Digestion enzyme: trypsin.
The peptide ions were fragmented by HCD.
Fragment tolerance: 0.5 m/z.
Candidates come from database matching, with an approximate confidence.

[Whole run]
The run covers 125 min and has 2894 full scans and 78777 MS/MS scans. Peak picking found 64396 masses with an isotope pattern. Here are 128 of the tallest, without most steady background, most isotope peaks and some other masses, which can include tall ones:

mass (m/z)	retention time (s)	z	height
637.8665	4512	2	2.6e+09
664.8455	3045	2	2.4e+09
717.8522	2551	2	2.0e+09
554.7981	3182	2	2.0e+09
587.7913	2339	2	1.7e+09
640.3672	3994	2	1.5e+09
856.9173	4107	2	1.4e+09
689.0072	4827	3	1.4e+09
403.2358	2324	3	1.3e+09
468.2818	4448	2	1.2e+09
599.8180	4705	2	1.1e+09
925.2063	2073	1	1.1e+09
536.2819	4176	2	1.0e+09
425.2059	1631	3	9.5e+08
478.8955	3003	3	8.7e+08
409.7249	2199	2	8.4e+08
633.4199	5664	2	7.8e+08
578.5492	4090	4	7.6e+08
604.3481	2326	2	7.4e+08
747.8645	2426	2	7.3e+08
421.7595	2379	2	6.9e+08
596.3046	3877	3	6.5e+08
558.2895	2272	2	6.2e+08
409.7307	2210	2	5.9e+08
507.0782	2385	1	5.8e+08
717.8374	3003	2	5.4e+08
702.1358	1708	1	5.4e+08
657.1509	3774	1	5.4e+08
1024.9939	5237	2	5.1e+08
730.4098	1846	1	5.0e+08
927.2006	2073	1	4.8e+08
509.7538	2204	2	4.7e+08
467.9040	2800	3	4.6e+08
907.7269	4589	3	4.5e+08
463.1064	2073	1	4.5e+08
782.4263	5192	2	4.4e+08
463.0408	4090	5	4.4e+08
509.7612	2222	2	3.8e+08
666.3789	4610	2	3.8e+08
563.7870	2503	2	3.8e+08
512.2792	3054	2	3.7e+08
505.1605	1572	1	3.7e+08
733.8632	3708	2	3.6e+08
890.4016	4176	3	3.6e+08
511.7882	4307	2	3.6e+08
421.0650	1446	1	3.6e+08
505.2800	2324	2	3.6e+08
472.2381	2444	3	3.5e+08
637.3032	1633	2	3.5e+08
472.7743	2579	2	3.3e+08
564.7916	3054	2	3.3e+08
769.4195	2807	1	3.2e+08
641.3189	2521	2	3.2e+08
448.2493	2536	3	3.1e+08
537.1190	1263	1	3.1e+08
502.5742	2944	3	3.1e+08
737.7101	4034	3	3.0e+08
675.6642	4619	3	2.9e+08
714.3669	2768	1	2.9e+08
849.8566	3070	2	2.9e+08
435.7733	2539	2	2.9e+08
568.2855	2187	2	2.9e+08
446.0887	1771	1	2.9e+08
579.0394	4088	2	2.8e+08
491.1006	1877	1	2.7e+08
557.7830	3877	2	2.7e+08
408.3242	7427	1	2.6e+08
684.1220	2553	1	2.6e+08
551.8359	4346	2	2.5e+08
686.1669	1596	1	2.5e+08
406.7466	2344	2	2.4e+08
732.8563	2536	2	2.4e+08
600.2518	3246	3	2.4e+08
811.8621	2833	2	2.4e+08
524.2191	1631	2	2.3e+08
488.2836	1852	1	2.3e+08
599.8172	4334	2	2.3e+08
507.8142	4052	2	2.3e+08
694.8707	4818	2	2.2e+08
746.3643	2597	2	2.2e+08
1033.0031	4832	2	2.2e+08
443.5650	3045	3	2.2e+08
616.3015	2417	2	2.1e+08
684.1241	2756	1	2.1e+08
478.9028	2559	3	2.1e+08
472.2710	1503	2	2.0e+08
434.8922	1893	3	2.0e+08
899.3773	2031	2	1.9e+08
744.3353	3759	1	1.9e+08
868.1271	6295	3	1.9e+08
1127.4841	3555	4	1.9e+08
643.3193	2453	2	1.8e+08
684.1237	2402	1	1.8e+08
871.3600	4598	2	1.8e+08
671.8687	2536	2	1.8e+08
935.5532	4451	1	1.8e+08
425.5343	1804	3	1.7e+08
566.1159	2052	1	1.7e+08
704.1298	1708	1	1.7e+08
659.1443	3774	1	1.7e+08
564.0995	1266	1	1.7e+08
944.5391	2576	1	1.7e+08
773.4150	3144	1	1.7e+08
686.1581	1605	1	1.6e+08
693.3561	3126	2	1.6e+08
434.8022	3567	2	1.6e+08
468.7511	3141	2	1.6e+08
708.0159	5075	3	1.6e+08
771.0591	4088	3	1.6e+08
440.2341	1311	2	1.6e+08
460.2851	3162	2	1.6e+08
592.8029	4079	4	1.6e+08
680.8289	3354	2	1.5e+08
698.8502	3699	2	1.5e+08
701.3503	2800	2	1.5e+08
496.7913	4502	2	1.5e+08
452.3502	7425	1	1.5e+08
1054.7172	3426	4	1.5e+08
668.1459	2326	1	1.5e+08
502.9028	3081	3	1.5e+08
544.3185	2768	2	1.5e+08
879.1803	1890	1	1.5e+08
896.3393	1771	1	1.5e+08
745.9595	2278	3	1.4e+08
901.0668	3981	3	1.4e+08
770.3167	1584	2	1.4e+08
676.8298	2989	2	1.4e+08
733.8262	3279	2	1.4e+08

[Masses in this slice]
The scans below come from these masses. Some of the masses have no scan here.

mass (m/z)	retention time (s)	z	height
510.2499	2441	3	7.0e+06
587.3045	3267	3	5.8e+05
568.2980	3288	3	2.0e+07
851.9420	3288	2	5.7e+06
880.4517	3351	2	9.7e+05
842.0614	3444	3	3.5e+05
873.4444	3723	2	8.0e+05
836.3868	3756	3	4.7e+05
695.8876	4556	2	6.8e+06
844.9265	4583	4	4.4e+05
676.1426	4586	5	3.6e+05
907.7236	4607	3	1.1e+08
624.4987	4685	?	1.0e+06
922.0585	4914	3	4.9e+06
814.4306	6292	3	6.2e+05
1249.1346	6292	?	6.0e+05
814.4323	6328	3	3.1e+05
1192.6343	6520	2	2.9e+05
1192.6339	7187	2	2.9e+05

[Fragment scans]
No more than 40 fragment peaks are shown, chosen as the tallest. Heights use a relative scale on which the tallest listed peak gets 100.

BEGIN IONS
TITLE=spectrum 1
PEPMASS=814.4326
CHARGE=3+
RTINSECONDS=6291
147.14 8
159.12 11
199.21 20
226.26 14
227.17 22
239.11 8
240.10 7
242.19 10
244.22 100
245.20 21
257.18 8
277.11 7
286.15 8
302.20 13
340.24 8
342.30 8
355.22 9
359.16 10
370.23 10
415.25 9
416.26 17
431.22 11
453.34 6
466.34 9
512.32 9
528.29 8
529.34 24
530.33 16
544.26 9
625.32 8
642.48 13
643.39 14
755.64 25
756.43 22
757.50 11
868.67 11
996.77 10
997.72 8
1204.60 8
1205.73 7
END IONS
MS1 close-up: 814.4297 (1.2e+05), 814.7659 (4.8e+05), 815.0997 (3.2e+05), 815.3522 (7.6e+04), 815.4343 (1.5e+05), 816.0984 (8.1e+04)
What it could be:
1) ILDE[+57.0215]EVFEGDIQQLLIIGDPK, probability 40%
2) ILDEE[+57.0215]VFEGDIQQLLIIGDPK, probability 15%
3) [+57.0215]-ILDEEVFEGDIQQLLIIGDPK, probability 10%
4) ILD[+57.0215]EEVFEGDIQQLLIIGDPK, probability 5%
Same sequence; the site is what is uncertain.
Labelled peaks under the best match: 147.14 [y1] | 244.22 [y2] | 359.16 [y3] | 416.26 [y4] | 529.34 [y5] | 642.48 [y6] | 755.64 [y7] | 868.67 [y8] | 996.77 [y9] | 342.30 [b3] | 528.29 [b4] | 1204.60 [b10] | 226.26 [y2-H2O] | 512.32 [y5-NH3] | 625.32 [y6-NH3] | 199.21 [a2] | 227.17 [b2 or y2-NH3] | 1205.73 [b10 iso1]

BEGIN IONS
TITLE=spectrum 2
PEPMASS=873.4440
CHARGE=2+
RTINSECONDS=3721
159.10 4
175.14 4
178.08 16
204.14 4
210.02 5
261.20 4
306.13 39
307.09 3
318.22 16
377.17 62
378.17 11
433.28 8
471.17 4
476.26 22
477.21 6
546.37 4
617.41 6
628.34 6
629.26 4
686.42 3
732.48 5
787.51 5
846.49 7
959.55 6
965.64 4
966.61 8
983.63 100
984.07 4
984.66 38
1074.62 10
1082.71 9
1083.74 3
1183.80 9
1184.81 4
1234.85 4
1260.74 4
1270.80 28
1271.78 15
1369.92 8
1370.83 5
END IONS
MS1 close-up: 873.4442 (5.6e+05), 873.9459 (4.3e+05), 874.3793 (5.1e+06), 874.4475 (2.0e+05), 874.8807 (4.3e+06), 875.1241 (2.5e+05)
What it could be:
1) [+43.0058]-DFAVSTVPVTSSSHLR, probability 85%
Labelled peaks: 175.14 [y1] | 686.42 [y6] | 787.51 [y7] | 983.63 [y9] | 1082.71 [y10] | 1183.80 [y11] | 1270.80 [y12] | 1369.92 [y13] | 159.10 [b1] | 306.13 [b2] | 377.17 [b3] | 476.26 [b4] | 959.55 [b9] | 1234.85 [b12] | 965.64 [y9-H2O] | 966.61 [y9-NH3] | 546.37 [b5-NH3] | 378.17 [b3 iso1] | 477.21 [b4 iso1] | 1083.74 [y10 iso1] | 1184.81 [y11 iso1] | 1271.78 [y12 iso1] | 1370.83 [y13 iso1]

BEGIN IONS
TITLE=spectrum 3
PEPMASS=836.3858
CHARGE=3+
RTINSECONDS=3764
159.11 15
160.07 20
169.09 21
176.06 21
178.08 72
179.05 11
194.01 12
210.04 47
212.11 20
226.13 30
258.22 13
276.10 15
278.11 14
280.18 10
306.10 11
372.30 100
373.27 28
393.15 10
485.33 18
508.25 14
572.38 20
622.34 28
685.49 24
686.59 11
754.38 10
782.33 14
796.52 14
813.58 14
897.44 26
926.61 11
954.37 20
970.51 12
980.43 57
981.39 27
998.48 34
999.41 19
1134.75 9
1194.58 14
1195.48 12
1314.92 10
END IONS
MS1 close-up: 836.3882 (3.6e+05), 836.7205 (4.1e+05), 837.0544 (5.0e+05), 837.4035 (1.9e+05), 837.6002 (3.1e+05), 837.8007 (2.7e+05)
What it could be:
1) [-17.0265]-QGHSDNC[+57.0215]DTPVGSENLQLSLPQK, probability 99%
Labelled peaks: 372.30 [y3] | 485.33 [y4] | 572.38 [y5] | 685.49 [y6] | 813.58 [y7] | 926.61 [y8] | 169.09 [b2] | 306.10 [b3] | 393.15 [b4] | 508.25 [b5] | 622.34 [b6] | 782.33 [b7] | 897.44 [b8] | 998.48 [b9] | 1194.58 [b11] | 258.22 [y2-NH3] | 796.52 [y7-NH3] | 980.43 [b9-H2O] | 278.11 [a3] | 373.27 [y3 iso1] | 686.59 [y6 iso1] | 999.41 [b9 iso1] | 1195.48 [b11 iso1]

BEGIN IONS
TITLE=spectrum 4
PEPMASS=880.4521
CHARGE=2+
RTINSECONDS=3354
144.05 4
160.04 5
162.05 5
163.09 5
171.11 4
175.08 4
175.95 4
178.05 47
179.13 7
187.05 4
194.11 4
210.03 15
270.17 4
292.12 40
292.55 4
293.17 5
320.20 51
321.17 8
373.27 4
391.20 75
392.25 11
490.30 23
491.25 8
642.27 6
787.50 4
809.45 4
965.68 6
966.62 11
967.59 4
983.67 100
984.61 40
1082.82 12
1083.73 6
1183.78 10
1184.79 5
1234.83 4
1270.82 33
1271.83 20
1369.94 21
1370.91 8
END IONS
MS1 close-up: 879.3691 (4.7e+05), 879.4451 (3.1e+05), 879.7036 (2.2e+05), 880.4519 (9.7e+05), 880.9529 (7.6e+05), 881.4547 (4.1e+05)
What it could be:
1) [+57.0215]-DFAVSTVPVTSSSHLR, probability 45%
2) D[+57.0215]FAVSTVPVTSSSHLR, probability 25%
Same sequence; the site is what is uncertain.
Labelled peaks under the best match: 175.08 [y1] | 787.50 [y7] | 983.67 [y9] | 1082.82 [y10] | 1183.78 [y11] | 1270.82 [y12] | 1369.94 [y13] | 320.20 [b2] | 391.20 [b3] | 490.30 [b4] | 270.17 [y2-H2O] | 965.68 [y9-H2O] | 966.62 [y9-NH3] | 373.27 [b3-H2O] | 292.12 [a2] | 392.25 [b3 iso1] | 491.25 [b4 iso1] | 967.59 [y9-NH3 iso1] | 984.61 [y9 iso1] | 1083.73 [y10 iso1] | 1184.79 [y11 iso1] | 1271.83 [y12 iso1] | 1370.91 [y13 iso1]

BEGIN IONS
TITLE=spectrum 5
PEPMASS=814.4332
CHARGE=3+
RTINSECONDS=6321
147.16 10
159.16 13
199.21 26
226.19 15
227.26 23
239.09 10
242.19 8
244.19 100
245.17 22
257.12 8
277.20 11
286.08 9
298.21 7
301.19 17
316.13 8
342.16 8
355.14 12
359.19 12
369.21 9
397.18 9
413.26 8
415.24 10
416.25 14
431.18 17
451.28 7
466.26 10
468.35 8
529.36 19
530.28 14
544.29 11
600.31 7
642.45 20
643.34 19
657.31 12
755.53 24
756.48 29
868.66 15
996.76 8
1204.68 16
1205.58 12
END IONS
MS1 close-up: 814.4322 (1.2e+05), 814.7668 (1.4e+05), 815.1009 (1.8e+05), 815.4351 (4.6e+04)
What it could be:
1) ILDEE[+57.0215]VFEGDIQQLLIIGDPK, probability 30%
2) ILDE[+57.0215]EVFEGDIQQLLIIGDPK, probability 30%
3) [+57.0215]-ILDEEVFEGDIQQLLIIGDPK, probability 5%
Same sequence; the site is what is uncertain.
Labelled peaks under the best match: 147.16 [y1] | 244.19 [y2] | 359.19 [y3] | 416.25 [y4] | 529.36 [y5] | 642.45 [y6] | 755.53 [y7] | 868.66 [y8] | 996.76 [y9] | 227.26 [b2] | 342.16 [b3] | 657.31 [b5] | 756.48 [b6] | 1204.68 [b10] | 226.19 [y2-H2O] | 199.21 [a2] | 1205.58 [b10 iso1]

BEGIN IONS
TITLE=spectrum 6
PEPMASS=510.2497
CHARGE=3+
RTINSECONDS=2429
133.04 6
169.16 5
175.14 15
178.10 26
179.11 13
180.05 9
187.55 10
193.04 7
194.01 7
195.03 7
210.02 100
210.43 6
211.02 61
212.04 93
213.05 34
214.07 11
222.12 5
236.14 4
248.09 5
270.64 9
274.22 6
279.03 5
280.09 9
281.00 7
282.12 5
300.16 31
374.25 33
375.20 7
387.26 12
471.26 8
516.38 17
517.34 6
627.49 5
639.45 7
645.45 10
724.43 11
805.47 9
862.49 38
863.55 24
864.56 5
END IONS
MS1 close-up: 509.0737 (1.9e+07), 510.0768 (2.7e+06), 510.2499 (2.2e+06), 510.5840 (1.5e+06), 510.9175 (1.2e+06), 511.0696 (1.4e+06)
What it could be:
1) [+57.0215]-C[+57.0215]RPPVGC[+57.0215]EELVR, probability 75%
Labelled peaks: 175.14 [y1] | 274.22 [y2] | 387.26 [y3] | 516.38 [y4] | 645.45 [y5] | 805.47 [y6] | 862.49 [y7] | 374.25 [b2] | 187.55 [b2++] | 471.26 [b3] | 236.14 [b3++] | 724.43 [b6] | 627.49 [y5-H2O] | 639.45 [a5] | 375.20 [b2 iso1] | 517.34 [y4 iso1] | 863.55 [y7 iso1]

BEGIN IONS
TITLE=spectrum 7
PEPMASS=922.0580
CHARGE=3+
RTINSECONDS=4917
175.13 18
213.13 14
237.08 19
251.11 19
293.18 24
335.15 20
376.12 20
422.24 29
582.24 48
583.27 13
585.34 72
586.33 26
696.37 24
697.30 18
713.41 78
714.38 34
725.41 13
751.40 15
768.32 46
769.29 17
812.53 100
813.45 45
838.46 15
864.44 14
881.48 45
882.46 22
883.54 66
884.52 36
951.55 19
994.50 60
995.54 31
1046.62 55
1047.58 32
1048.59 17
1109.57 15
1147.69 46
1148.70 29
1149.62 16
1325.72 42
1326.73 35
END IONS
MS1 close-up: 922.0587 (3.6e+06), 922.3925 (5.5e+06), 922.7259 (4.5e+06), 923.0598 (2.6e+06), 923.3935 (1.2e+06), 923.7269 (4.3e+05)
What it could be:
1) [+43.0058]-GNDDHWIIDTDYETYAVQYSC[+57.0215]R, probability 60%
Labelled peaks: 175.13 [y1] | 335.15 [y2] | 422.24 [y3] | 585.34 [y4] | 293.18 [y4++] | 713.41 [y5] | 812.53 [y6] | 883.54 [y7] | 1046.62 [y8] | 1147.69 [y9] | 582.24 [b5] | 768.32 [b6] | 881.48 [b7] | 994.50 [b8] | 1109.57 [b9] | 1325.72 [b11] | 696.37 [y5-NH3] | 751.40 [b6-NH3] | 864.44 [b7-NH3] | 583.27 [b5 iso1] | 586.33 [y4 iso1] | 714.38 [y5 iso1] | 769.29 [b6 iso1] | 813.45 [y6 iso1] | 882.46 [b7 iso1] | 884.52 [y7 iso1] | 995.54 [b8 iso1] | 1047.58 [y8 iso1] | 1148.70 [y9 iso1] | 1326.73 [b11 iso1]

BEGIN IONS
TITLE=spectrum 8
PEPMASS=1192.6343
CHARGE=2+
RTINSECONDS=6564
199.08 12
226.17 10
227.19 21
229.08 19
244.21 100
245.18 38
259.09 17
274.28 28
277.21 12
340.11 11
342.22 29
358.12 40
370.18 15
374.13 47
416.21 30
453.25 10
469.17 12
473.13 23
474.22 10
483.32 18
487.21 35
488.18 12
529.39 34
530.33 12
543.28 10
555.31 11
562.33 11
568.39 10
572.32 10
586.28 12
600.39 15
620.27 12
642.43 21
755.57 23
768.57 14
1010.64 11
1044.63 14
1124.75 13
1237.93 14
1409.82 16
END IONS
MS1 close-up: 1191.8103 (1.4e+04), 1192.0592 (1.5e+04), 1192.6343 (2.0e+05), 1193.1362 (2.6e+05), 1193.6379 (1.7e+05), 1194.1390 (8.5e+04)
What it could be:
1) ILDEEVFEGDIQQLLIIGDPK, probability 99%
Labelled peaks: 244.21 [y2] | 416.21 [y4] | 529.39 [y5] | 642.43 [y6] | 755.57 [y7] | 1124.75 [y10] | 1237.93 [y11] | 1409.82 [y13] | 227.19 [b2] | 342.22 [b3] | 600.39 [b5] | 226.17 [y2-H2O] | 453.25 [b4-H2O] | 199.08 [a2] | 572.32 [a5] | 530.33 [y5 iso1]

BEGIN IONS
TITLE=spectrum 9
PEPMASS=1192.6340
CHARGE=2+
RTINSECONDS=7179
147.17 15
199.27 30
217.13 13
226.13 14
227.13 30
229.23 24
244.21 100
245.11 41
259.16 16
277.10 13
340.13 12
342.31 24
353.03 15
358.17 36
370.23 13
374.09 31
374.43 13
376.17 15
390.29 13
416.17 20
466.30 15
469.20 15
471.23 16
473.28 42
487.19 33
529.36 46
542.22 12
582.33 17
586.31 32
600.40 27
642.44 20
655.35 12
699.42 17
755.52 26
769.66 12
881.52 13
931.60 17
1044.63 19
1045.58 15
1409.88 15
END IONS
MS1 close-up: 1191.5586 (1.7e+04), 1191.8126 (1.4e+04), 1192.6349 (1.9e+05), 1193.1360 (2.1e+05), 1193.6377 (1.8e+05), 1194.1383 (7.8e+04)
The same precursor as scan 8, but 10 min later. The peaks in common include that scan's b3, b5, y2, y4, y5, y6, y7 and y13.
What it could be:
1) ILDEEVFEGDIQQLLIIGDPK, probability 99%
Labelled peaks: 147.17 [y1] | 244.21 [y2] | 416.17 [y4] | 529.36 [y5] | 642.44 [y6] | 755.52 [y7] | 1409.88 [y13] | 227.13 [b2] | 342.31 [b3] | 471.23 [b4] | 600.40 [b5] | 699.42 [b6] | 226.13 [y2-H2O] | 582.33 [b5-H2O] | 199.27 [a2]

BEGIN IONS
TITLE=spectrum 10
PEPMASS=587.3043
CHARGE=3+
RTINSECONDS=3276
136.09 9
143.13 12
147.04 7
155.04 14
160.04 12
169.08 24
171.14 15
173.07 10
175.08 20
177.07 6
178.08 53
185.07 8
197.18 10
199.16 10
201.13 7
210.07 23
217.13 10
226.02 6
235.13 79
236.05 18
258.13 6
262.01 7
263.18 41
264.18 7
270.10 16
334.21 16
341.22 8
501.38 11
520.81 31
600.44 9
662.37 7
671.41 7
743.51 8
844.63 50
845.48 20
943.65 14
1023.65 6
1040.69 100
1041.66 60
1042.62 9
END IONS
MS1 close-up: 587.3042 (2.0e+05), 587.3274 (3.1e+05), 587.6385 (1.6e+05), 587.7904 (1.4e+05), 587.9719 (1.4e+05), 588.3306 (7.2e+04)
What it could be:
1) DFAVSTVPVTSSSH[+57.0215]LR, probability 35%
Labelled peaks: 175.08 [y1] | 743.51 [y6] | 844.63 [y7] | 943.65 [y8] | 1040.69 [y9] | 520.81 [y9++] | 263.18 [b2] | 334.21 [b3] | 1023.65 [y9-NH3] | 235.13 [a2] | 845.48 [y7 iso1] | 1041.66 [y9 iso1]

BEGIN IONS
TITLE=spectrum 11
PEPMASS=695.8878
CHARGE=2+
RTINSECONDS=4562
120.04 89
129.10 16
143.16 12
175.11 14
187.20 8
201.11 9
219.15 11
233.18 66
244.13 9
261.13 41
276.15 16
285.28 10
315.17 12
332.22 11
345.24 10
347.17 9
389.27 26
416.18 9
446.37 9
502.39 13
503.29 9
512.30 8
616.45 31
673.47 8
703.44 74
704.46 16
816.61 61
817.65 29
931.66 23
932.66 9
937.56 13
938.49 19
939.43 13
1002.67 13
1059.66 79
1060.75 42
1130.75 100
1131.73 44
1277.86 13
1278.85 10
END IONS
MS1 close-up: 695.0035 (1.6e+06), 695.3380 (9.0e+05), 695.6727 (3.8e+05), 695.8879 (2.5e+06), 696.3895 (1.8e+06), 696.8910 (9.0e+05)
What it could be:
1) IFAGADLSGITGIR, probability 99%
Labelled peaks: 175.11 [y1] | 345.24 [y3] | 446.37 [y4] | 616.45 [y6] | 703.44 [y7] | 816.61 [y8] | 931.66 [y9] | 1002.67 [y10] | 1059.66 [y11] | 1130.75 [y12] | 1277.86 [y13] | 261.13 [b2] | 332.22 [b3] | 389.27 [b4] | 233.18 [a2] | 120.04 [imm. F] | 704.46 [y7 iso1] | 817.65 [y8 iso1] | 932.66 [y9 iso1] | 1060.75 [y11 iso1] | 1131.73 [y12 iso1] | 1278.85 [y13 iso1]

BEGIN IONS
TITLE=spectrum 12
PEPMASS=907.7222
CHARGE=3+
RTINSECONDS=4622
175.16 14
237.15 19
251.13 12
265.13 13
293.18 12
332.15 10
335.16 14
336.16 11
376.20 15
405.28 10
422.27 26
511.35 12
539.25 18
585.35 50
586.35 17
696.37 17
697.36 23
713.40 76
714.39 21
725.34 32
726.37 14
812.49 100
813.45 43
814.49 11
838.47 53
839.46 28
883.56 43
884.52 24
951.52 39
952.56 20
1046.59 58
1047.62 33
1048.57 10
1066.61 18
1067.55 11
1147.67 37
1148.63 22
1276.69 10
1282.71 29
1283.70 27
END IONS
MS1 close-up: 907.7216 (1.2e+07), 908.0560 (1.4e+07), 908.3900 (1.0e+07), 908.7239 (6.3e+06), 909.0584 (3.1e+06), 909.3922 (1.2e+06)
What it could be:
1) GNDDHWIIDTDYETYAVQYSC[+57.0215]R, probability 99%
Labelled peaks: 175.16 [y1] | 335.16 [y2] | 422.27 [y3] | 585.35 [y4] | 293.18 [y4++] | 713.40 [y5] | 812.49 [y6] | 883.56 [y7] | 1046.59 [y8] | 1147.67 [y9] | 1276.69 [y10] | 539.25 [b5] | 725.34 [b6] | 951.52 [b8] | 1066.61 [b9] | 1282.71 [b11] | 405.28 [y3-NH3] | 696.37 [y5-NH3] | 511.35 [a5] | 697.36 [a6] | 838.47 [b7 or b14++] | 586.35 [y4 iso1] | 714.39 [y5 iso1] | 726.37 [b6 iso1] | 813.45 [y6 iso1] | 884.52 [y7 iso1] | 952.56 [b8 iso1] | 1047.62 [y8 iso1] | 1067.55 [b9 iso1] | 1148.63 [y9 iso1] | 1283.70 [b11 iso1]

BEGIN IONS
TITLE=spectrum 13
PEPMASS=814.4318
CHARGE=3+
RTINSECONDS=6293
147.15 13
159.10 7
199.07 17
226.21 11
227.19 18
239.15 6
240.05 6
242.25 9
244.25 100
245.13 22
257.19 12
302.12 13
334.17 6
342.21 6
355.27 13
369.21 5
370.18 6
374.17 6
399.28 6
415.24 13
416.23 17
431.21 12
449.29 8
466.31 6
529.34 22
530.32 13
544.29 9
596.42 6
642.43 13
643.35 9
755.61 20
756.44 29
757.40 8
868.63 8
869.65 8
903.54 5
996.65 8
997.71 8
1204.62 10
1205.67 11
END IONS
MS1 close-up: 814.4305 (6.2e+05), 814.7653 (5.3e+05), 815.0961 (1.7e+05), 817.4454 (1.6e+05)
What it could be:
1) ILDEE[+57.0215]VFEGDIQQLLIIGDPK, probability 25%
2) ILDE[+57.0215]EVFEGDIQQLLIIGDPK, probability 25%
3) [+57.0215]-ILDEEVFEGDIQQLLIIGDPK, probability 15%
4) ILD[+57.0215]EEVFEGDIQQLLIIGDPK, probability 10%
Same sequence; the site is what is uncertain.
Labelled peaks under the best match: 147.15 [y1] | 244.25 [y2] | 416.23 [y4] | 529.34 [y5] | 642.43 [y6] | 755.61 [y7] | 868.63 [y8] | 996.65 [y9] | 227.19 [b2] | 756.44 [b6] | 903.54 [b7] | 1204.62 [b10] | 226.21 [y2-H2O] | 399.28 [y4-NH3] | 757.40 [b6 iso1]

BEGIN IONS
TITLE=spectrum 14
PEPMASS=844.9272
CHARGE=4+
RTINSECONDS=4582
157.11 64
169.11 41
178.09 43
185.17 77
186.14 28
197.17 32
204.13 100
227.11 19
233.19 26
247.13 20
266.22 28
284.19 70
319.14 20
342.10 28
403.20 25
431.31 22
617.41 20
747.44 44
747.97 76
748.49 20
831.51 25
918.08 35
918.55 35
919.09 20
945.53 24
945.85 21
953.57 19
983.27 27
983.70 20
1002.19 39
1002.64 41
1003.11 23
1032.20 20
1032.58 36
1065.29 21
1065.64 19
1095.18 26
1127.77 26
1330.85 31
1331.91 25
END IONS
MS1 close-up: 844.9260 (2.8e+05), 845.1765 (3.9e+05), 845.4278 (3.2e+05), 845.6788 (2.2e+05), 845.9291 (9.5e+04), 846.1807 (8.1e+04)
What it could be:
1) SPVFLYEDHTGKPAPEDYPLFRTVNIADGK, probability 90%
Labelled peaks: 204.13 [y2] | 319.14 [y3] | 617.41 [y6] | 1330.85 [y12] | 918.08 [y16++] | 953.57 [y17++] | 1002.19 [y18++] | 983.27 [y26+++] | 1032.20 [y27+++] | 1065.29 [y28+++] | 185.17 [b2] | 284.19 [b3] | 431.31 [b4] | 266.22 [b3-H2O] | 157.11 [a2] | 403.20 [a4] | 1331.91 [y12 iso1]

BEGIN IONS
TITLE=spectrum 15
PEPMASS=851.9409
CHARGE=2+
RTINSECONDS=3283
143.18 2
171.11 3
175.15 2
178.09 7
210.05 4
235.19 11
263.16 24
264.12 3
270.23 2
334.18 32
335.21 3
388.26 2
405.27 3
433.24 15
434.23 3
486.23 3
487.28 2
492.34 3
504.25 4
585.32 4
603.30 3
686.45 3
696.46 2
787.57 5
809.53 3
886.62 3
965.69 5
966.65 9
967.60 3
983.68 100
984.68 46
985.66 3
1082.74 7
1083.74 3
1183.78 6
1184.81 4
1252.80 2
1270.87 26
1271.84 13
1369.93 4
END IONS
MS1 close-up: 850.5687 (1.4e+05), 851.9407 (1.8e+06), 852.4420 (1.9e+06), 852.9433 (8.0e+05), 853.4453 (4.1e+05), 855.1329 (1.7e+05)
Compared with scan 2, this peptide measures about 43.01 Da lighter. Shared peaks include that scan's y1, y6, y7, y9, y10, y11, y12 and y13. Moved by the same mass: scan 2's b2 to 263.16, b3 to 334.18, b4 to 433.24.
What it could be:
1) DFAVSTVPVTSSSHLR, probability 99%
Labelled peaks: 175.15 [y1] | 686.45 [y6] | 787.57 [y7] | 886.62 [y8] | 983.68 [y9] | 1082.74 [y10] | 1183.78 [y11] | 1270.87 [y12] | 1369.93 [y13] | 263.16 [b2] | 334.18 [b3] | 433.24 [b4] | 270.23 [y2-H2O] | 965.69 [y9-H2O] | 966.65 [y9-NH3] | 1252.80 [y12-H2O] | 603.30 [b6-H2O] | 235.19 [a2] | 405.27 [a4] | 434.23 [b4 iso1] | 967.60 [y9-NH3 iso1] | 984.68 [y9 iso1] | 1083.74 [y10 iso1] | 1184.81 [y11 iso1] | 1271.84 [y12 iso1]

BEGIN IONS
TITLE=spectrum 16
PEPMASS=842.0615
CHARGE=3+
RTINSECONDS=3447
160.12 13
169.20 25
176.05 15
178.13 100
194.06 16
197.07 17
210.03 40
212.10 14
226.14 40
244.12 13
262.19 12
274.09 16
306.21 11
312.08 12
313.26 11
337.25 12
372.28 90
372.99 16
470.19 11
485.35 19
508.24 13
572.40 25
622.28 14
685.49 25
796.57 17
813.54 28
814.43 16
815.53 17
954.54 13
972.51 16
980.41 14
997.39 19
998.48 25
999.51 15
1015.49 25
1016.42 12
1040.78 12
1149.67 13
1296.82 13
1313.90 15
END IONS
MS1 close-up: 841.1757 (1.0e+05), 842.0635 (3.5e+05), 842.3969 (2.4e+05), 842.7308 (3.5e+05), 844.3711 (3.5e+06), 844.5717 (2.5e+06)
Compared with scan 3, this peptide measures about 17.03 Da heavier. Shared peaks include scan 3's y3, y4, y5, y6 and y7. Moved by the same mass: that scan's b9 to 1015.49.
What it could be:
1) QGHSDNC[+57.0215]DTPVGSENLQLSLPQK, probability 90%
Labelled peaks: 372.28 [y3] | 485.35 [y4] | 572.40 [y5] | 685.49 [y6] | 813.54 [y7] | 1040.78 [y9] | 1313.90 [y12] | 1015.49 [b9] | 796.57 [y7-NH3] | 169.20 [b2-NH3] | 306.21 [b3-NH3] | 622.28 [b6-NH3] | 997.39 [b9-H2O] | 508.24 [b5-NH3 or b9++] | 814.43 [y7 iso1] | 1016.42 [b9 iso1]

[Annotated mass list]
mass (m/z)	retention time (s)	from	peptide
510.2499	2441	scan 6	[+57.0215]-C[+57.0215]RPPVGC[+57.0215]EELVR (uncertain)
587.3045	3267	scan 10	DFAVSTVPVTSSSH[+57.0215]LR (only a guess)
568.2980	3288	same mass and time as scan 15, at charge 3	DFAVSTVPVTSSSHLR
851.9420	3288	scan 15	DFAVSTVPVTSSSHLR
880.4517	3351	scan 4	[+57.0215]-DFAVSTVPVTSSSHLR (only a guess)
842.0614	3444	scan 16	QGHSDNC[+57.0215]DTPVGSENLQLSLPQK
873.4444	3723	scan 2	[+43.0058]-DFAVSTVPVTSSSHLR
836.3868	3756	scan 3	[-17.0265]-QGHSDNC[+57.0215]DTPVGSENLQLSLPQK
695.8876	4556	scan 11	IFAGADLSGITGIR
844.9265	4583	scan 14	SPVFLYEDHTGKPAPEDYPLFRTVNIADGK
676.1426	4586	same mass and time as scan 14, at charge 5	SPVFLYEDHTGKPAPEDYPLFRTVNIADGK
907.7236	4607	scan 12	GNDDHWIIDTDYETYAVQYSC[+57.0215]R
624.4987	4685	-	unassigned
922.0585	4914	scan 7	[+43.0058]-GNDDHWIIDTDYETYAVQYSC[+57.0215]R (uncertain)
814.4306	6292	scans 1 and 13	ILDE[+57.0215]EVFEGDIQQLLIIGDPK (only a guess)
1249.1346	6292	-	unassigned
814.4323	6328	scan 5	ILDEE[+57.0215]VFEGDIQQLLIIGDPK (only a guess)
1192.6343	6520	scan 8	ILDEEVFEGDIQQLLIIGDPK
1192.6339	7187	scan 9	ILDEEVFEGDIQQLLIIGDPK